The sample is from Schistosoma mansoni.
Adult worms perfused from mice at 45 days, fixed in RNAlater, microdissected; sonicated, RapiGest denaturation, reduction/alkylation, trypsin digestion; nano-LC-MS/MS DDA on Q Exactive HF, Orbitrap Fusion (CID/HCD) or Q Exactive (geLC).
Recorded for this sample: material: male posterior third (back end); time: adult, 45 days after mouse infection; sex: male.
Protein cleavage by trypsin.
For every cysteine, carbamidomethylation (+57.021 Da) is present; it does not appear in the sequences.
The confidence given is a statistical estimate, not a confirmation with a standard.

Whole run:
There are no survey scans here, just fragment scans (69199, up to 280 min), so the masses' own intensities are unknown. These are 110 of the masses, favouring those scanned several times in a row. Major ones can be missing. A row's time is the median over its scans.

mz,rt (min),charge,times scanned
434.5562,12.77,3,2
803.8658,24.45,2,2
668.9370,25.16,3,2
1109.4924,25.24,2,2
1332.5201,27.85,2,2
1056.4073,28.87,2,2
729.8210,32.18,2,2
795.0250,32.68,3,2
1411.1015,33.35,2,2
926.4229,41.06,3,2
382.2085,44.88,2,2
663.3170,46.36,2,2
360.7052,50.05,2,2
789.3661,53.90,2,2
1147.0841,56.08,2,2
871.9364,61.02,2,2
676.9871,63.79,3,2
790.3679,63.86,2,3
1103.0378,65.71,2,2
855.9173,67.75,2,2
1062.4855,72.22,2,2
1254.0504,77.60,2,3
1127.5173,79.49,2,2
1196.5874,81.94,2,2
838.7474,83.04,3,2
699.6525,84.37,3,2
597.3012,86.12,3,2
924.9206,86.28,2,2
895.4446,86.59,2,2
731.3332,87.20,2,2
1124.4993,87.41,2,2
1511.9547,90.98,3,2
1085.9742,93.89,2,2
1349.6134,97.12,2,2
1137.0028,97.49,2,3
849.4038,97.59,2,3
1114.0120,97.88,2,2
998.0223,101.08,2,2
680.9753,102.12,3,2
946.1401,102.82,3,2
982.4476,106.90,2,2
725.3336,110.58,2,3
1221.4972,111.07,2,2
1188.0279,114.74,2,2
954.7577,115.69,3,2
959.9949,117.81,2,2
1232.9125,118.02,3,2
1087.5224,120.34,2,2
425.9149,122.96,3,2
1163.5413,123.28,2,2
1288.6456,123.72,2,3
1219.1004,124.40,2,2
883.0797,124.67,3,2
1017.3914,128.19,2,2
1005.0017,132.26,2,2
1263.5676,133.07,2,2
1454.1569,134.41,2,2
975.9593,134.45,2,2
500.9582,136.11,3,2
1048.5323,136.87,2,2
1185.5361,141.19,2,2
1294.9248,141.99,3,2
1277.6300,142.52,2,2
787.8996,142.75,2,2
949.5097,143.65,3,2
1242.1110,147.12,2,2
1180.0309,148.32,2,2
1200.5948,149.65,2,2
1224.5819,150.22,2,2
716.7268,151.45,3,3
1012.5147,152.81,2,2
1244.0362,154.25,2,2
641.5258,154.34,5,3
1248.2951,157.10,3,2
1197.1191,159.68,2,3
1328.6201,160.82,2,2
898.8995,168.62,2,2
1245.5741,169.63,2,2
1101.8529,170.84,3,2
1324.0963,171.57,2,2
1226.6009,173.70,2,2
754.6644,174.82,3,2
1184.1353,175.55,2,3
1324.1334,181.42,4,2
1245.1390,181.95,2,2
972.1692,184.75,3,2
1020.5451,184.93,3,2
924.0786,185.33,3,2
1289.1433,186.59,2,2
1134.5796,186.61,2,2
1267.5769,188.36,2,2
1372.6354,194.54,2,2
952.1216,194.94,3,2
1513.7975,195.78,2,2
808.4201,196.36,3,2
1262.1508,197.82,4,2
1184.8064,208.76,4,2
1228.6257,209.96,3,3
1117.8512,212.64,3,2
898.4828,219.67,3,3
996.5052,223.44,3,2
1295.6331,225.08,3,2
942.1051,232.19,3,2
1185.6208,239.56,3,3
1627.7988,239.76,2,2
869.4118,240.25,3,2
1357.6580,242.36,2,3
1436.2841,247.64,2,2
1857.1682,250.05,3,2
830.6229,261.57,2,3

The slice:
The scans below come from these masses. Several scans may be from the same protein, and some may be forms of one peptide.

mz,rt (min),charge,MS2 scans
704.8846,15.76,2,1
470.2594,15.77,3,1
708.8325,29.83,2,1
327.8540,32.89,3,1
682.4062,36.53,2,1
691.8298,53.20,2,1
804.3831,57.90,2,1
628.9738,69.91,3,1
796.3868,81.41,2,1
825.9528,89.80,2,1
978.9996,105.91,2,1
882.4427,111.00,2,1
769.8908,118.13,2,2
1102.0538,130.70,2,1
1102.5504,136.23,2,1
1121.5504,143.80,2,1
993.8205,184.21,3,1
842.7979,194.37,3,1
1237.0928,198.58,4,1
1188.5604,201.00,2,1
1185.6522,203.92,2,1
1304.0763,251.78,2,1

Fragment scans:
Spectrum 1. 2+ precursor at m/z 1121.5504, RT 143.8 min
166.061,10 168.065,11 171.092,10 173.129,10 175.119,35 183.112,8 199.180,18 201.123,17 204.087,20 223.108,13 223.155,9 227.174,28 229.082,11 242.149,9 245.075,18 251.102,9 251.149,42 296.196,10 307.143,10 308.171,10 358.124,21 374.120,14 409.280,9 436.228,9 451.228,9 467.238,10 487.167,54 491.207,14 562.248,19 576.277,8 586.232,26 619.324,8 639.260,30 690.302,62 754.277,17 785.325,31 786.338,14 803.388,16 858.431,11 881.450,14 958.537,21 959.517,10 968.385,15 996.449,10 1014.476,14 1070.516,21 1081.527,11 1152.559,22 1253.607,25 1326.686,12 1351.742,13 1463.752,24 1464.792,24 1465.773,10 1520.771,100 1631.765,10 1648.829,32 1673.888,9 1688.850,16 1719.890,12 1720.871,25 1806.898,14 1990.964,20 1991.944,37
Candidates, best first:
1. ILVTVDGLNDDGNLIGAANDDK [60%]
Annotation:
- 199.18: a(2)
- 227.17: b(2)
- 409.28: b(4)-H2O
- 491.21: y(4)
- 562.25: y(5)
- 690.30: y(7)
- 803.39: y(8)
- 1070.52: y(11)-NH3

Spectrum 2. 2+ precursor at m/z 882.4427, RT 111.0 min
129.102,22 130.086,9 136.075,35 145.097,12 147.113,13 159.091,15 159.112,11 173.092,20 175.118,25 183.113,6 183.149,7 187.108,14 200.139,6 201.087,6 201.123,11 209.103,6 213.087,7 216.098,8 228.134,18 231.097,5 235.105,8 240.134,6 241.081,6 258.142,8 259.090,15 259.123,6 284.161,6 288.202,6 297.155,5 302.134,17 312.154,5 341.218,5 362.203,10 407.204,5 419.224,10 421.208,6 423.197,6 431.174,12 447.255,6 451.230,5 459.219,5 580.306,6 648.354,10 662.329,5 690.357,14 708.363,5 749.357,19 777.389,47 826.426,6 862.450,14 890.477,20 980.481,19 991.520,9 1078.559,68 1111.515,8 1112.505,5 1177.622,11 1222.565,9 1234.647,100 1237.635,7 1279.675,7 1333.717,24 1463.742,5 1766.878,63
Candidates, best first:
1. TAEEVGVSTIELQTMR [99%]
Annotation:
- 145.10: a(2)
- 159.11: VS-CO internal
- 173.09: b(2)
- 175.12: y(1)
- 187.11: VS internal
- 201.09: AE internal
- 231.10: EE-CO internal
- 241.08: EE-H2O internal
- 259.09: EE internal
- 302.13: b(3)
- 407.20: y(3)
- 431.17: b(4)
- 580.31: y(10)-H2O^2+
- 648.35: y(5)
- 777.39: y(6)
- 890.48: y(7)
- 991.52: y(8)
- 1078.56: y(9)
- 1177.62: y(10)
- 1234.65: y(11)
- 1333.72: y(12)

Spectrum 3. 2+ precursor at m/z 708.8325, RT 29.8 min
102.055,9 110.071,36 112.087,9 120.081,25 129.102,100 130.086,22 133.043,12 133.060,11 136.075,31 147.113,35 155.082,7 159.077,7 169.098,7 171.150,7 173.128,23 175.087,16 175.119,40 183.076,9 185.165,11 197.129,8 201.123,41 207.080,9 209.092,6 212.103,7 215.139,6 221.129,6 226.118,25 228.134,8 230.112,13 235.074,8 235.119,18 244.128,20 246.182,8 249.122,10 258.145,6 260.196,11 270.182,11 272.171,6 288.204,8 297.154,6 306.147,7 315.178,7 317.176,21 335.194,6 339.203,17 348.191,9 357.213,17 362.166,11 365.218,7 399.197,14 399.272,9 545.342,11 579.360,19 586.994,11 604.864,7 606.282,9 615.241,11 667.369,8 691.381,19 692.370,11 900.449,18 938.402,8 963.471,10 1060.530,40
Candidates, best first:
1. M(+15.99)SCDTINPHVVK [90%]
Annotation:
- 110.07: immonium H
- 129.10: y(1)-H2O
- 130.09: y(1)-NH3
- 133.04: immonium C(cam)
- 147.11: y(1)
- 207.08: a(2)
- 235.07: b(2)
- 246.18: y(2)
- 579.36: y(5)

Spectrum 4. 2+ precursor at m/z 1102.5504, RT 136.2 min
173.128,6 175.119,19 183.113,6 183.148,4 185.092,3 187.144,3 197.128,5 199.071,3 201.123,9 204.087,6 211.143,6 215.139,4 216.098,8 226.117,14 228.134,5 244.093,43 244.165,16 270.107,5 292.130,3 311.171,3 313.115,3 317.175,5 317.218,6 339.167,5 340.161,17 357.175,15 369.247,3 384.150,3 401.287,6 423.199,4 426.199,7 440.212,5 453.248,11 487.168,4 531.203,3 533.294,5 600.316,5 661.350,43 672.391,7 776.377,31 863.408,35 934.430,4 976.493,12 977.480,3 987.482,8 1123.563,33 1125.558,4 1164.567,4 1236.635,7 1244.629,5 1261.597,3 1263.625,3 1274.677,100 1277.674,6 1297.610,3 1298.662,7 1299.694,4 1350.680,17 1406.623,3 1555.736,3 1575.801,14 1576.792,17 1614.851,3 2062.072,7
Candidates, best first:
1. DQLSANPQNIFLSN(+0.98)GASEAVK [99%]
Annotation:
- 173.13: LS-CO internal
- 183.11: LS-H2O internal
- 201.12: LS internal
- 216.10: a(2)
- 226.12: PQ internal
- 228.13: NI internal
- 244.09: b(2)
- 317.22: y(3)
- 339.17: b(3)-H2O
- 340.16: NPQ internal
- 357.18: b(3)
- 426.20: b(4)-H2O
- 453.25: PQNI internal
- 533.29: y(5)
- 600.32: PQNIF internal
- 661.35: y(7)
- 776.38: y(8)
- 863.41: y(9)
- 976.49: y(10)
- 1123.56: y(11)
- 1236.64: y(12)
- 1350.68: y(13)
- 1575.80: y(15)
- 1576.79: y(15) iso1

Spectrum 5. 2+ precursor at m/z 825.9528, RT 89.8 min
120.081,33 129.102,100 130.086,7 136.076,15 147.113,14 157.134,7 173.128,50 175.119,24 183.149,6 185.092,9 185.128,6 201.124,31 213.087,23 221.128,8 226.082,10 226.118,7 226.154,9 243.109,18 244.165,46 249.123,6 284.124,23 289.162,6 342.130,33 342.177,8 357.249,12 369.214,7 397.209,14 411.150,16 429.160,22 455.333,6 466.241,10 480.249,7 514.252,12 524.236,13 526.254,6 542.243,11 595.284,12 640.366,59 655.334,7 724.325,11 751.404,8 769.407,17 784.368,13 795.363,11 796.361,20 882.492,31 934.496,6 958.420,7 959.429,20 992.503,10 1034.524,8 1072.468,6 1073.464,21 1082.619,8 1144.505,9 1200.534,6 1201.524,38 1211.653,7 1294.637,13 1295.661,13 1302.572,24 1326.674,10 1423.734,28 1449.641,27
Candidates, best first:
1. VKPDESILEPADLPK [99%]
Annotation:
- 129.10: y(1)-H2O
- 130.09: y(1)-NH3
- 147.11: y(1)
- 226.15: y(2)-H2O
- 244.17: y(2)
- 284.12: PAD internal
- 342.13: PDE internal
- 357.25: y(3)
- 397.21: PADL internal
- 429.16: PDES internal
- 542.24: PDESI internal
- 640.37: y(6)
- 655.33: y(12)-NH3^2+
- 751.40: b(7)-H2O
- 769.41: b(7)
- 882.49: b(8)
- 1082.62: y(10)
- 1211.65: y(11)
- 1294.64: b(12)
- 1326.67: y(12)
- 1423.73: y(13)

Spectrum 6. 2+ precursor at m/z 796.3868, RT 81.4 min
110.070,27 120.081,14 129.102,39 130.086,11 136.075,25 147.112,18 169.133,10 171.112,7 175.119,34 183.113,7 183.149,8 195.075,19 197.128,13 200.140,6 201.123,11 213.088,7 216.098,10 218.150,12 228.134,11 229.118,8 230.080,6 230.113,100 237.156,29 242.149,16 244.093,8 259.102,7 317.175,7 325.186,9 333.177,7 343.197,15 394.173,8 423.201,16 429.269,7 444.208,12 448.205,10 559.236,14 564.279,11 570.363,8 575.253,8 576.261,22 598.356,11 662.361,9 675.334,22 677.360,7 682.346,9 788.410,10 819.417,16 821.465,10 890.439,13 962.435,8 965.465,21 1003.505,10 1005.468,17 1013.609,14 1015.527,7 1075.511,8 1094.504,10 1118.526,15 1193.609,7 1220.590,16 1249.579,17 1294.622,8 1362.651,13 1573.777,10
Candidates, best first:
1. TQIMDTNLVQDDAK [99%]
Annotation:
- 129.10: y(1)-H2O
- 130.09: y(1)-NH3
- 147.11: y(1)
- 200.14: y(2)-H2O
- 201.12: y(2)-NH3
- 213.09: b(2)-NH3
- 218.15: y(2)
- 230.11: b(2)
- 325.19: b(3)-H2O
- 333.18: y(3)
- 343.20: b(3)
- 444.21: DTNL internal
- 448.21: y(4)
- 559.24: y(5)-NH3
- 576.26: y(5)
- 675.33: y(6)
- 788.41: y(7)
- 1003.51: y(9)
- 1118.53: y(10)
- 1249.58: y(11)
- 1362.65: y(12)

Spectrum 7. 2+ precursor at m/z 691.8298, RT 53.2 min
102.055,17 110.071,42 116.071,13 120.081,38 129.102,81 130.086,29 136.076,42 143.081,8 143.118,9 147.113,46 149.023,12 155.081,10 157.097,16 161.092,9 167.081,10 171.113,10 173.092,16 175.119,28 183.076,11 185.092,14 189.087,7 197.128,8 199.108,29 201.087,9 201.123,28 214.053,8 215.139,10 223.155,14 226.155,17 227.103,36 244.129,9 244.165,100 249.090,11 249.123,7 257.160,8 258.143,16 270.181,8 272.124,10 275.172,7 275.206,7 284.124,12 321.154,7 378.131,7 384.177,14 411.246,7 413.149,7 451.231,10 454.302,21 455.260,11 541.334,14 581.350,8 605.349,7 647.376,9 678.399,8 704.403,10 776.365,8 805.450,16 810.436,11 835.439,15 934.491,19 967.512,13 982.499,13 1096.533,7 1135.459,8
Candidates, best first:
1. EATM(+15.99)ETYSPLPK [99%]
Annotation:
- 102.06: a(1)
- 129.10: y(1)-H2O
- 130.09: y(1)-NH3
- 136.08: immonium Y
- 147.11: y(1)
- 173.09: a(2)
- 183.08: b(2)-H2O
- 201.09: b(2)
- 226.16: y(2)-H2O
- 244.17: y(2)
- 284.12: b(3)-H2O
- 378.13: TM(+15.99)E internal
- 454.30: y(4)
- 541.33: y(5)
- 704.40: y(6)
- 805.45: y(7)
- 934.49: y(8)

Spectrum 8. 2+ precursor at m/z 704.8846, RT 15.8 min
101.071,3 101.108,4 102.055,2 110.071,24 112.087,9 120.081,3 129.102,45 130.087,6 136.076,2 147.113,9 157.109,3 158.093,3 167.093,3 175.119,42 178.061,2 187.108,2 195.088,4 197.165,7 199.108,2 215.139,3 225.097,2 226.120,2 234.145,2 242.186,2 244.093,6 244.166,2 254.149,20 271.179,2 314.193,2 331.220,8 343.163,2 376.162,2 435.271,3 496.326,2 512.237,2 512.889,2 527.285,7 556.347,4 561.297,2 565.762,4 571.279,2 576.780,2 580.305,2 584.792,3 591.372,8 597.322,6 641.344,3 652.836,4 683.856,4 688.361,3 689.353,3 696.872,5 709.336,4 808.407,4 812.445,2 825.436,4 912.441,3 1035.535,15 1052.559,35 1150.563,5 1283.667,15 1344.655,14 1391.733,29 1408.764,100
Candidates, best first:
1. KIDQVVEHERR [99%]
Annotation:
- 101.07: immonium Q
- 101.11: a(1)
- 102.06: immonium E
- 110.07: immonium H
- 112.09: immonium R-NH3
- 157.11: y(1)-H2O
- 158.09: y(1)-NH3
- 175.12: y(1)
- 242.19: b(2)
- 314.19: y(2)-NH3
- 331.22: y(2)
- 343.16: DQV internal
- 597.32: y(4)
- 709.34: y(5)-NH3
- 808.41: y(6)-NH3
- 812.45: b(7)
- 825.44: y(6)
- 1035.54: y(8)-NH3
- 1052.56: y(8)
- 1150.56: y(9)-NH3
- 1408.76: prec

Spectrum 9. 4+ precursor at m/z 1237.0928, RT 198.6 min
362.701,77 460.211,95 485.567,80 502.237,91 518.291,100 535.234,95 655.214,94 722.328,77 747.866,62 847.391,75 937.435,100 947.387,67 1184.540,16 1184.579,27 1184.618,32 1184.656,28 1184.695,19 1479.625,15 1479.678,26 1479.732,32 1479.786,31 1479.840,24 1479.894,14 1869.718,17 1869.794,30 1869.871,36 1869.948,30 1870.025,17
Candidates, best first: not identified

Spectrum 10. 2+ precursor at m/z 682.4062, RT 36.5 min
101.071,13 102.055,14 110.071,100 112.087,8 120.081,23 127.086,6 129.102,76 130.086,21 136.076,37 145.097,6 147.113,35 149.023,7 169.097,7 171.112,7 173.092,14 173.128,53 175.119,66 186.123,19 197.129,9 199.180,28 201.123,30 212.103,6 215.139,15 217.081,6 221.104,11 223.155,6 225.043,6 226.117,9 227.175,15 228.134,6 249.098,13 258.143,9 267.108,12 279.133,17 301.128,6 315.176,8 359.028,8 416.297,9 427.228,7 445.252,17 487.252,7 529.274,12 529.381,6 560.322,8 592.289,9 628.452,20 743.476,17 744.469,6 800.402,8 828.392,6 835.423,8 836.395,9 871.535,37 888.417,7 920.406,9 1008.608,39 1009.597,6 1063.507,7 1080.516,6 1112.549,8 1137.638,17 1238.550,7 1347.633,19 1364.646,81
Candidates, best first:
1. LIEHQDVIIKR [99%]
Annotation:
- 101.07: immonium Q
- 102.06: immonium E
- 110.07: immonium H
- 112.09: immonium R-NH3
- 175.12: y(1)
- 199.18: a(2)
- 227.18: b(2)
- 416.30: y(3)
- 529.38: y(4)
- 628.45: y(5)
- 743.48: y(6)
- 835.42: b(7)
- 871.54: y(7)
- 1137.64: y(9)

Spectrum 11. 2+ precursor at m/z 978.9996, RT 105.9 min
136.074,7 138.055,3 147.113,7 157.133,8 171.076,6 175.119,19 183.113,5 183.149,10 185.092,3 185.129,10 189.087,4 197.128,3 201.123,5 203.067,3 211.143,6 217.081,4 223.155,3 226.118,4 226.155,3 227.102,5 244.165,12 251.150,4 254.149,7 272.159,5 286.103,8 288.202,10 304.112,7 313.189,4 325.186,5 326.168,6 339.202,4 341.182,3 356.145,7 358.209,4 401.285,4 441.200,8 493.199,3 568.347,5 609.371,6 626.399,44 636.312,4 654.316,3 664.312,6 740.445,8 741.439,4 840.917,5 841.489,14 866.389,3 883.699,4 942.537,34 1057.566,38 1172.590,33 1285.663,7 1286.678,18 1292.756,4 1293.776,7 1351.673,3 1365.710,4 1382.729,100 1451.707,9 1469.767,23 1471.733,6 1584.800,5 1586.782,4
Candidates, best first:
1. LASTDSPLDDTTNPQLIR [99%]
Annotation:
- 157.13: a(2)
- 171.08: ST-H2O internal
- 175.12: y(1)
- 183.15: PL-CO internal
- 185.09: SP internal
- 185.13: b(2)
- 189.09: ST internal
- 203.07: DS internal
- 211.14: PL internal
- 217.08: TD internal
- 226.12: PQ internal
- 244.17: a(3)
- 254.15: b(3)-H2O
- 272.16: b(3)
- 286.10: STD-H2O internal
- 288.20: y(2)
- 304.11: STD internal
- 339.20: PQL internal
- 401.29: y(3)
- 441.20: PLDD internal
- 609.37: y(5)-NH3
- 626.40: y(5)
- 654.32: b(7)-H2O
- 740.45: y(6)
- 841.49: y(7)
- 942.54: y(8)
- 1057.57: y(9)
- 1172.59: y(10)
- 1285.66: y(11)
- 1365.71: y(12)-NH3
- 1382.73: y(12)
- 1469.77: y(13)
- 1584.80: y(14)

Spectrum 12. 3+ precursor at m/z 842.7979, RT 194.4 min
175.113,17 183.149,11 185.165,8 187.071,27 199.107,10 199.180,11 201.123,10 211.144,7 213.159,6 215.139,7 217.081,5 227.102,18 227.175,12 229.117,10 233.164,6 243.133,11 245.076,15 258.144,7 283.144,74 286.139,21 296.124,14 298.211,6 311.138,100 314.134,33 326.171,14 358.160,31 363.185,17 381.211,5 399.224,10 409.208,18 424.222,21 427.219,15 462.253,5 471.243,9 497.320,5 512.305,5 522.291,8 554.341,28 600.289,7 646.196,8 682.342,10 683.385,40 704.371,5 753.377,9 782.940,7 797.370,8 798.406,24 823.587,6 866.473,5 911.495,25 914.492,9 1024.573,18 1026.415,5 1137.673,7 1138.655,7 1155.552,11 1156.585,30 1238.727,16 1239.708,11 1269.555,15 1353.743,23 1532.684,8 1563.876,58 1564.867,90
Candidates, best first:
1. YFILPESLPLDTLLIDEGPPKR [99%]
Annotation:
- 283.14: a(2)
- 296.12: PES-H2O internal
- 311.14: b(2)
- 314.13: PES internal
- 326.17: PLD internal
- 358.16: IDE internal
- 424.22: b(3)
- 427.22: LPES internal
- 471.24: LIDE internal
- 497.32: y(4)
- 554.34: y(5)
- 683.39: y(6)
- 798.41: y(7)
- 911.50: y(8)
- 1024.57: y(9)
- 1137.67: y(10)
- 1238.73: y(11)
- 1353.74: y(12)
- 1563.88: y(14)
- 1564.87: y(14) iso1
Probably co-isolated: DAVIDELLEYVDKDNDGYVSEK, charge 3, m/z 843.73; its peaks: b(2) 187.07, b(3) 286.14, y(3) 363.19, b(4) 399.22, y(4) 462.25, y(6) 682.34, y(7) 797.37, y(11) 1269.56

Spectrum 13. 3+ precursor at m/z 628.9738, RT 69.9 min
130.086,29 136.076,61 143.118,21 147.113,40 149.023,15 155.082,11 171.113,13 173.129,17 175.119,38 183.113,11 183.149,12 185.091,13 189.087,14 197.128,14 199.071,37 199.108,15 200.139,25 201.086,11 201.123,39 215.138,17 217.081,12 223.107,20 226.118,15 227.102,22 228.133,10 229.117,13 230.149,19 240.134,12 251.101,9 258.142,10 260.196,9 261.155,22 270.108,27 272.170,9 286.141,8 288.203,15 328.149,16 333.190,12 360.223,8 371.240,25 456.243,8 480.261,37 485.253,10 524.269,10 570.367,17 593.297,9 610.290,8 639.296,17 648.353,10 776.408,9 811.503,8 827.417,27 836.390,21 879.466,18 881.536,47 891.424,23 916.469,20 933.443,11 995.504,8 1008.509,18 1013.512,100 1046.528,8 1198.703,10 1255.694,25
Candidates, best first:
1. DTAEPETKPPTLDDVEK [90%]
Annotation:
- 130.09: y(1)-NH3
- 147.11: y(1)
- 189.09: a(2)
- 199.07: b(2)-H2O
- 217.08: b(2)
- 258.14: y(2)-H2O
- 270.11: b(3)-H2O
- 328.15: PET internal
- 456.24: PETK internal
- 524.27: PPTLD internal
- 639.30: PPTLDD internal
- 916.47: y(8)
- 995.50: y(9)-H2O
- 1013.51: y(9)

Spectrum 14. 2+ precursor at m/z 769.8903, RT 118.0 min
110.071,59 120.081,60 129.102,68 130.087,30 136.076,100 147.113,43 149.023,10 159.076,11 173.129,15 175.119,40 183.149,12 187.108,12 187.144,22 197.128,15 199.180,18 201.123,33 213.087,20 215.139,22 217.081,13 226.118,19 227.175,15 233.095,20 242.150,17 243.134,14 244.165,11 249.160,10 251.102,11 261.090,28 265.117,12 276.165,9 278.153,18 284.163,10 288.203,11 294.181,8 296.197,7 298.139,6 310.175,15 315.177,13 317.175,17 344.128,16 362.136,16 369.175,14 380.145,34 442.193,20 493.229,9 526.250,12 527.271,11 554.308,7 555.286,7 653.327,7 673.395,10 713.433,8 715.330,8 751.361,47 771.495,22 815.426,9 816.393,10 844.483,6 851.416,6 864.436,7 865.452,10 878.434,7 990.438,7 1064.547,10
Candidates, best first:
1. METLSILPQTDYK [99%]
Annotation:
- 129.10: y(1)-H2O
- 130.09: y(1)-NH3
- 136.08: immonium Y
- 147.11: y(1)
- 233.10: a(2)
- 261.09: b(2)
- 310.18: y(2)
- 344.13: b(3)-H2O
- 362.14: b(3)
- 380.15: TDY internal
- 442.19: PQTD internal
- 526.25: y(4)
- 751.36: y(6)
- 864.44: y(7)
- 1064.55: y(9)

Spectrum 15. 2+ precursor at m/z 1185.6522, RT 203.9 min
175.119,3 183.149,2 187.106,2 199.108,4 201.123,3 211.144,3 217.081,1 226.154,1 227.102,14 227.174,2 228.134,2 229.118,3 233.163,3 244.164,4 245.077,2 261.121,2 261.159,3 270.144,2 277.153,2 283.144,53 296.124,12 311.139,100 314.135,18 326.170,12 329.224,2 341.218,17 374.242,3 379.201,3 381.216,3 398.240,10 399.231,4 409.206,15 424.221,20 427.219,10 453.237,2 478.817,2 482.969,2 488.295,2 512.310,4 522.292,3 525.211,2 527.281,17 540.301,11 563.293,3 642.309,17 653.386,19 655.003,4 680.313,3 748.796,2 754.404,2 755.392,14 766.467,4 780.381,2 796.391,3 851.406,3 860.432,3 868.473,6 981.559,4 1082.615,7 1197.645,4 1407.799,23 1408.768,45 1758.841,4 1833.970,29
Relative to scan 12, the neutral mass is about 156.08 Da lighter. The peaks in common include that scan's b(2) and b(3). Moved by the same mass: that scan's y(7) to 642.31 (y(6) here), y(9) to 868.47 (y(8) here), y(12) to 1197.65 (y(11) here).
Candidates, best first:
1. YFILPESLPLDTLLIDEGPPK [90%]
Annotation:
- 183.15: LP-CO internal
- 199.11: PE-CO internal
- 201.12: SL internal
- 211.14: LP internal
- 217.08: ES internal
- 226.15: y(2)-H2O
- 227.10: PE internal
- 227.17: IL internal
- 229.12: LD internal
- 233.16: FI-CO internal
- 244.16: y(2)
- 245.08: DE internal
- 261.16: FI internal
- 283.14: a(2)
- 296.12: PES-H2O internal
- 311.14: b(2)
- 314.14: PES internal
- 326.17: PLD internal
- 341.22: y(3)
- 374.24: FIL internal
- 381.22: y(4)-NH3
- 398.24: y(4)
- 424.22: b(3)
- 427.22: LPES internal
- 527.28: y(5)
- 540.30: PLDTL internal
- 642.31: y(6)
- 653.39: PLDTLL internal
- 755.39: y(7)
- 868.47: y(8)
- 981.56: y(9)
- 1082.62: y(10)
- 1197.65: y(11)
- 1833.97: y(17)

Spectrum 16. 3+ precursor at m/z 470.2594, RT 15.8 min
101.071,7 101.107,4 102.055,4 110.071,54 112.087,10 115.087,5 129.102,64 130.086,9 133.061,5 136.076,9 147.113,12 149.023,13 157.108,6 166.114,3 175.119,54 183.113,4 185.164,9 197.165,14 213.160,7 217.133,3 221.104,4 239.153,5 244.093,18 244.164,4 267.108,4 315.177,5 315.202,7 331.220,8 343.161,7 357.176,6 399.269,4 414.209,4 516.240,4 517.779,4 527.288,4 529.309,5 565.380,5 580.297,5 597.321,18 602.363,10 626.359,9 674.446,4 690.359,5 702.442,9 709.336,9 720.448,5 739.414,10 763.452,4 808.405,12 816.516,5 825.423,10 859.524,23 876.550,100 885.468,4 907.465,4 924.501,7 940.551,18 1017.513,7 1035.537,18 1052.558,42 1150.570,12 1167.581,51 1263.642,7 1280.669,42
Same neutral mass as scan 8, at another charge and at about the same time. Shared peaks include scan 8's y(1), y(2), y(4) and y(8).
Candidates, best first:
1. KIDQVVEHERR [99%]
Annotation:
- 101.07: immonium Q
- 101.11: a(1)
- 102.06: immonium E
- 110.07: immonium H
- 112.09: immonium R-NH3
- 157.11: y(1)-H2O
- 166.11: y(2)^2+
- 175.12: y(1)
- 244.09: DQ internal
- 267.11: EH internal
- 331.22: y(2)
- 343.16: DQV internal
- 357.18: IDQ internal
- 517.78: y(8)-H2O^2+
- 580.30: y(4)-NH3
- 597.32: y(4)
- 709.34: y(5)-NH3
- 808.41: y(6)-NH3
- 907.47: y(7)-NH3
- 924.50: y(7)
- 1035.54: y(8)-NH3
- 1052.56: y(8)
- 1167.58: y(9)
- 1263.64: y(10)-NH3
- 1280.67: y(10)

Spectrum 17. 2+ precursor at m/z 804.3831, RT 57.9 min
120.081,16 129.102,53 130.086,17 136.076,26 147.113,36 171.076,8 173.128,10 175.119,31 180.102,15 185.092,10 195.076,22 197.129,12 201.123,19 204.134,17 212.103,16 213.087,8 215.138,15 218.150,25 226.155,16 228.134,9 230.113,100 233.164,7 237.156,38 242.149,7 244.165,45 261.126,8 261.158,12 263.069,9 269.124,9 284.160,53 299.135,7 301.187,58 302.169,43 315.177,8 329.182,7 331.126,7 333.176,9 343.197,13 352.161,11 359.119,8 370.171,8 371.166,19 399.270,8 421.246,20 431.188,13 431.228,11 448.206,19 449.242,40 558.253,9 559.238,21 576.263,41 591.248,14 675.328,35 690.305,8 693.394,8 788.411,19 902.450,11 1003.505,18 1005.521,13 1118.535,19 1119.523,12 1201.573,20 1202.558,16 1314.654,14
Against scan 6, the neutral mass is about 15.99 Da heavier. The peaks in common include that scan's y(2), y(3), y(4), y(5), y(6), y(7), y(9) and y(10).
Candidates, best first:
1. TQIM(+15.99)DTNLVQDDAK [99%]
Annotation:
- 129.10: y(1)-H2O
- 130.09: y(1)-NH3
- 147.11: y(1)
- 201.12: y(2)-NH3
- 212.10: b(2)-H2O
- 213.09: b(2)-NH3
- 218.15: y(2)
- 230.11: b(2)
- 329.18: TNL internal
- 331.13: DTN internal
- 333.18: y(3)
- 343.20: b(3)
- 359.12: QDD internal
- 448.21: y(4)
- 558.25: y(5)-H2O
- 559.24: y(5)-NH3
- 576.26: y(5)
- 675.33: y(6)
- 788.41: y(7)
- 902.45: y(8)
- 1003.51: y(9)
- 1118.54: y(10)
- 1201.57: y(11)-CH4SO
- 1314.65: y(12)-CH4SO

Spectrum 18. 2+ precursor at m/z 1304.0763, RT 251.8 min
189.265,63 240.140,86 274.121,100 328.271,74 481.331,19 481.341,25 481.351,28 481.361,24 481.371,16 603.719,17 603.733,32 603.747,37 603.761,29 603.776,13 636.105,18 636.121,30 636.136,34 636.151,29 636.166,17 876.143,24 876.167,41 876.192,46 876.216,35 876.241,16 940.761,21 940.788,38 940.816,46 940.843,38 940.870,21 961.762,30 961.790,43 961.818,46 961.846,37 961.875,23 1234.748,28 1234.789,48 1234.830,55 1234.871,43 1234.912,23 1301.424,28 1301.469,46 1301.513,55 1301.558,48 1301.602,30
Candidates, best first:
1. WSDNDDELIRTYFDFDSQNAR [30%]
Annotation:
- 274.12: b(2)

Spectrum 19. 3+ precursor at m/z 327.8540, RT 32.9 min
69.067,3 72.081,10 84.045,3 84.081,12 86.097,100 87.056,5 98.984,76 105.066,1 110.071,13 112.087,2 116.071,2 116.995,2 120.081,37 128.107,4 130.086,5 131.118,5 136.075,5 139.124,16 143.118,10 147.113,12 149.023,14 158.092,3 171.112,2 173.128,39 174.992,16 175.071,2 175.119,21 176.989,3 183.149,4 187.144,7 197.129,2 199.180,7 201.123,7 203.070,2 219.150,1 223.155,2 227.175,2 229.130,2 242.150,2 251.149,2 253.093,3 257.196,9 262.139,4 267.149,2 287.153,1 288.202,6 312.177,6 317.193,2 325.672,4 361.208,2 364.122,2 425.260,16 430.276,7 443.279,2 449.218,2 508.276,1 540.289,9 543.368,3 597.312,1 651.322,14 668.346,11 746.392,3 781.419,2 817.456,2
Candidates, best first:
1. SIIQDHIR [99%]
Annotation:
- 84.05: immonium Q-NH3
- 86.10: immonium L/I
- 110.07: immonium H
- 112.09: immonium R-NH3
- 158.09: y(1)-NH3
- 173.13: a(2)
- 175.12: y(1)
- 199.18: II-CO internal
- 201.12: b(2)
- 223.16: HI-CO internal
- 227.18: II internal
- 242.15: IQ internal
- 251.15: HI internal
- 253.09: DH internal
- 288.20: y(2)
- 325.67: y(5)-H2O^2+
- 425.26: y(3)
- 540.29: y(4)
- 651.32: y(5)-NH3
- 668.35: y(5)

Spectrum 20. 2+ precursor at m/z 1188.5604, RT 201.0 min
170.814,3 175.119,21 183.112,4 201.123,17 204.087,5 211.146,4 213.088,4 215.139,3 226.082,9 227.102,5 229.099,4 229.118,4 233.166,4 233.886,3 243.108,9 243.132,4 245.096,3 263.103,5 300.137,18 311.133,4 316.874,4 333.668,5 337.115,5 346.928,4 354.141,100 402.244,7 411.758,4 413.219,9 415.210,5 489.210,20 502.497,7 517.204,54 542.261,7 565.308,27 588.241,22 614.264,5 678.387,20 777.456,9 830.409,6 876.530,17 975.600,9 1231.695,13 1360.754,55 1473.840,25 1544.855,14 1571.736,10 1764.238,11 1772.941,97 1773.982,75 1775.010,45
Candidates, best first: no peptide assigned

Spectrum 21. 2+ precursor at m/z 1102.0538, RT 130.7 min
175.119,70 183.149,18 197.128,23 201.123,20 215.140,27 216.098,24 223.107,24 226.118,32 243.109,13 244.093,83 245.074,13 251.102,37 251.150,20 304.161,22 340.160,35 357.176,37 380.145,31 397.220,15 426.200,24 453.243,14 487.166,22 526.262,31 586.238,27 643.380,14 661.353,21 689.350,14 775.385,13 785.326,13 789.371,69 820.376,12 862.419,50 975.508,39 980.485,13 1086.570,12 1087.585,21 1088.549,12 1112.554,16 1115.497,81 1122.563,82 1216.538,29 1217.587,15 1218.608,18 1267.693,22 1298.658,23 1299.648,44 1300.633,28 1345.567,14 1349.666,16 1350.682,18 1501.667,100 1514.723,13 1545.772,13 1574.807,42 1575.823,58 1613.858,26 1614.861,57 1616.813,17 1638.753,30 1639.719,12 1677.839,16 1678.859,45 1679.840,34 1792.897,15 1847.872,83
Relative to scan 4, the neutral mass is about 0.99 Da lighter. Recurring here: that scan's b(2), b(3) and y(7). Shifted by that mass: scan 4's y(8) to 775.39, y(9) to 862.42, y(10) to 975.51, y(11) to 1122.56, y(15) to 1574.81.
Candidates, best first:
1. DQLSANPQNIFLSNGASEAVK [90%]
Annotation:
- 216.10: a(2)
- 243.11: NGA internal
- 244.09: b(2)
- 340.16: NPQ internal
- 357.18: b(3)
- 426.20: b(4)-H2O
- 453.24: PQNI internal
- 661.35: y(7)
- 775.39: y(8)
- 862.42: y(9)
- 975.51: y(10)
- 1122.56: y(11)
- 1218.61: y(12)-NH3
- 1574.81: y(15)
- 1575.82: y(15) iso1

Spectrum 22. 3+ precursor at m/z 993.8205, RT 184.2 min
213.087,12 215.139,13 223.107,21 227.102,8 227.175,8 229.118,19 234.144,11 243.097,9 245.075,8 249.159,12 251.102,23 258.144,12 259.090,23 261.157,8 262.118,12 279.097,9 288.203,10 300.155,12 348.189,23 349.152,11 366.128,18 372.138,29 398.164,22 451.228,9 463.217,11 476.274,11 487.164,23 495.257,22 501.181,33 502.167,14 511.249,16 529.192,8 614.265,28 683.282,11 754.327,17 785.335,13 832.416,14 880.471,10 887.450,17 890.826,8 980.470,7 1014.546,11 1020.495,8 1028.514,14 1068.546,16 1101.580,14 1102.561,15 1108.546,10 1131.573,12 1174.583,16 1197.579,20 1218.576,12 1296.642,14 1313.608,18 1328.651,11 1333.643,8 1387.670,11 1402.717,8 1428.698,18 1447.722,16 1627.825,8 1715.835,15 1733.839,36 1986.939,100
Candidates, best first:
1. YSYDLAYISGLPAHTGELGESFIFNSK [90%]
Annotation:
- 223.11: a(2)
- 234.14: y(2)
- 251.10: b(2)
- 348.19: y(3)
- 495.26: y(4)
- 529.19: b(4)
- 1028.51: y(9)
- 1428.70: y(13)
- 1715.84: y(16)-H2O
- 1733.84: y(16)

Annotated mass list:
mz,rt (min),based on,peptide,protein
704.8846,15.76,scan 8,KIDQVVEHERR,Protein sleepless (G4LZC5)
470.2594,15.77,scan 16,KIDQVVEHERR,Protein sleepless (G4LZC5)
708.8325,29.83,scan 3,M(+15.99)SCDTINPHVVK,alanine transaminase (A0A3Q0KLR5)
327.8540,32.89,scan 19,SIIQDHIR,Basement membrane-specific heparan sulfate proteoglycan core protein (A0A5K4F322)
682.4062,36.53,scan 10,LIEHQDVIIKR,Basement membrane-specific heparan sulfate proteoglycan core protein (A0A5K4F322)
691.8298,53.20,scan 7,EATM(+15.99)ETYSPLPK,Basement membrane-specific heparan sulfate proteoglycan core protein (A0A5K4F322)
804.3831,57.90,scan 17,TQIM(+15.99)DTNLVQDDAK,alanine transaminase (A0A3Q0KLR5)
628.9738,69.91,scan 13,DTAEPETKPPTLDDVEK,Basement membrane-specific heparan sulfate proteoglycan core protein (A0A5K4F322)
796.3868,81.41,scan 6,TQIMDTNLVQDDAK,alanine transaminase (A0A3Q0KLR5)
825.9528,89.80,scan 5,VKPDESILEPADLPK,Basement membrane-specific heparan sulfate proteoglycan core protein (A0A5K4F322)
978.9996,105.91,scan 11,LASTDSPLDDTTNPQLIR,Basement membrane-specific heparan sulfate proteoglycan core protein (A0A5K4F322)
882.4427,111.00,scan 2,TAEEVGVSTIELQTMR,Basement membrane-specific heparan sulfate proteoglycan core protein (A0A5K4F322)
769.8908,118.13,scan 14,METLSILPQTDYK,Basement membrane-specific heparan sulfate proteoglycan core protein (A0A5K4F322)
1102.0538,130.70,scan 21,DQLSANPQNIFLSNGASEAVK,alanine transaminase (A0A3Q0KLR5)
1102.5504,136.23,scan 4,DQLSANPQNIFLSN(+0.98)GASEAVK,alanine transaminase (A0A3Q0KLR5)
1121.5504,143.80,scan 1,ILVTVDGLNDDGNLIGAANDDK (uncertain),"Basement membrane-specific heparan sulfate proteoglycan core protein (A0A5K4F322), if the peptide is right"
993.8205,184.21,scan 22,YSYDLAYISGLPAHTGELGESFIFNSK,Basement membrane-specific heparan sulfate proteoglycan core protein (A0A5K4F322)
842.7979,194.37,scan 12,YFILPESLPLDTLLIDEGPPKR,Small nuclear ribonucleoprotein Sm D1 (A0A146MGC1)
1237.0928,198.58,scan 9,unlabelled,-
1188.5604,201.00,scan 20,unlabelled,-
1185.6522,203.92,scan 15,YFILPESLPLDTLLIDEGPPK,Small nuclear ribonucleoprotein Sm D1 (A0A146MGC1)
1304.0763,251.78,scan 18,WSDNDDELIRTYFDFDSQNAR (only a guess),"WD repeat-containing protein 44 (A0A3Q0KSS4), if the peptide is right"

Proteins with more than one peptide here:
- Scans 2, 5, 7, 10, 11, 13, 14, 19 and 22: 9 peptides of Basement membrane-specific heparan sulfate proteoglycan core protein (A0A5K4F322). These scans cover residues 4822-4838, 5650-5665, 5699-5710, 6009-6053, 6225-6232, 6396-6408, 6583-6597 and 6674-6684 of its 6807 residues. Scan 1 may belong here too.
- Scans 3, 4, 6, 17 and 21: 3 peptides of alanine transaminase (A0A3Q0KLR5). These scans cover residues 1-12, 72-85 and 123-143 of its 475 residues.
- Scans 12 and 15: 2 peptides of Small nuclear ribonucleoprotein Sm D1 (c6749_g1_i1, A0A146MGC1). These scans cover residues 67-88 of its 125 residues.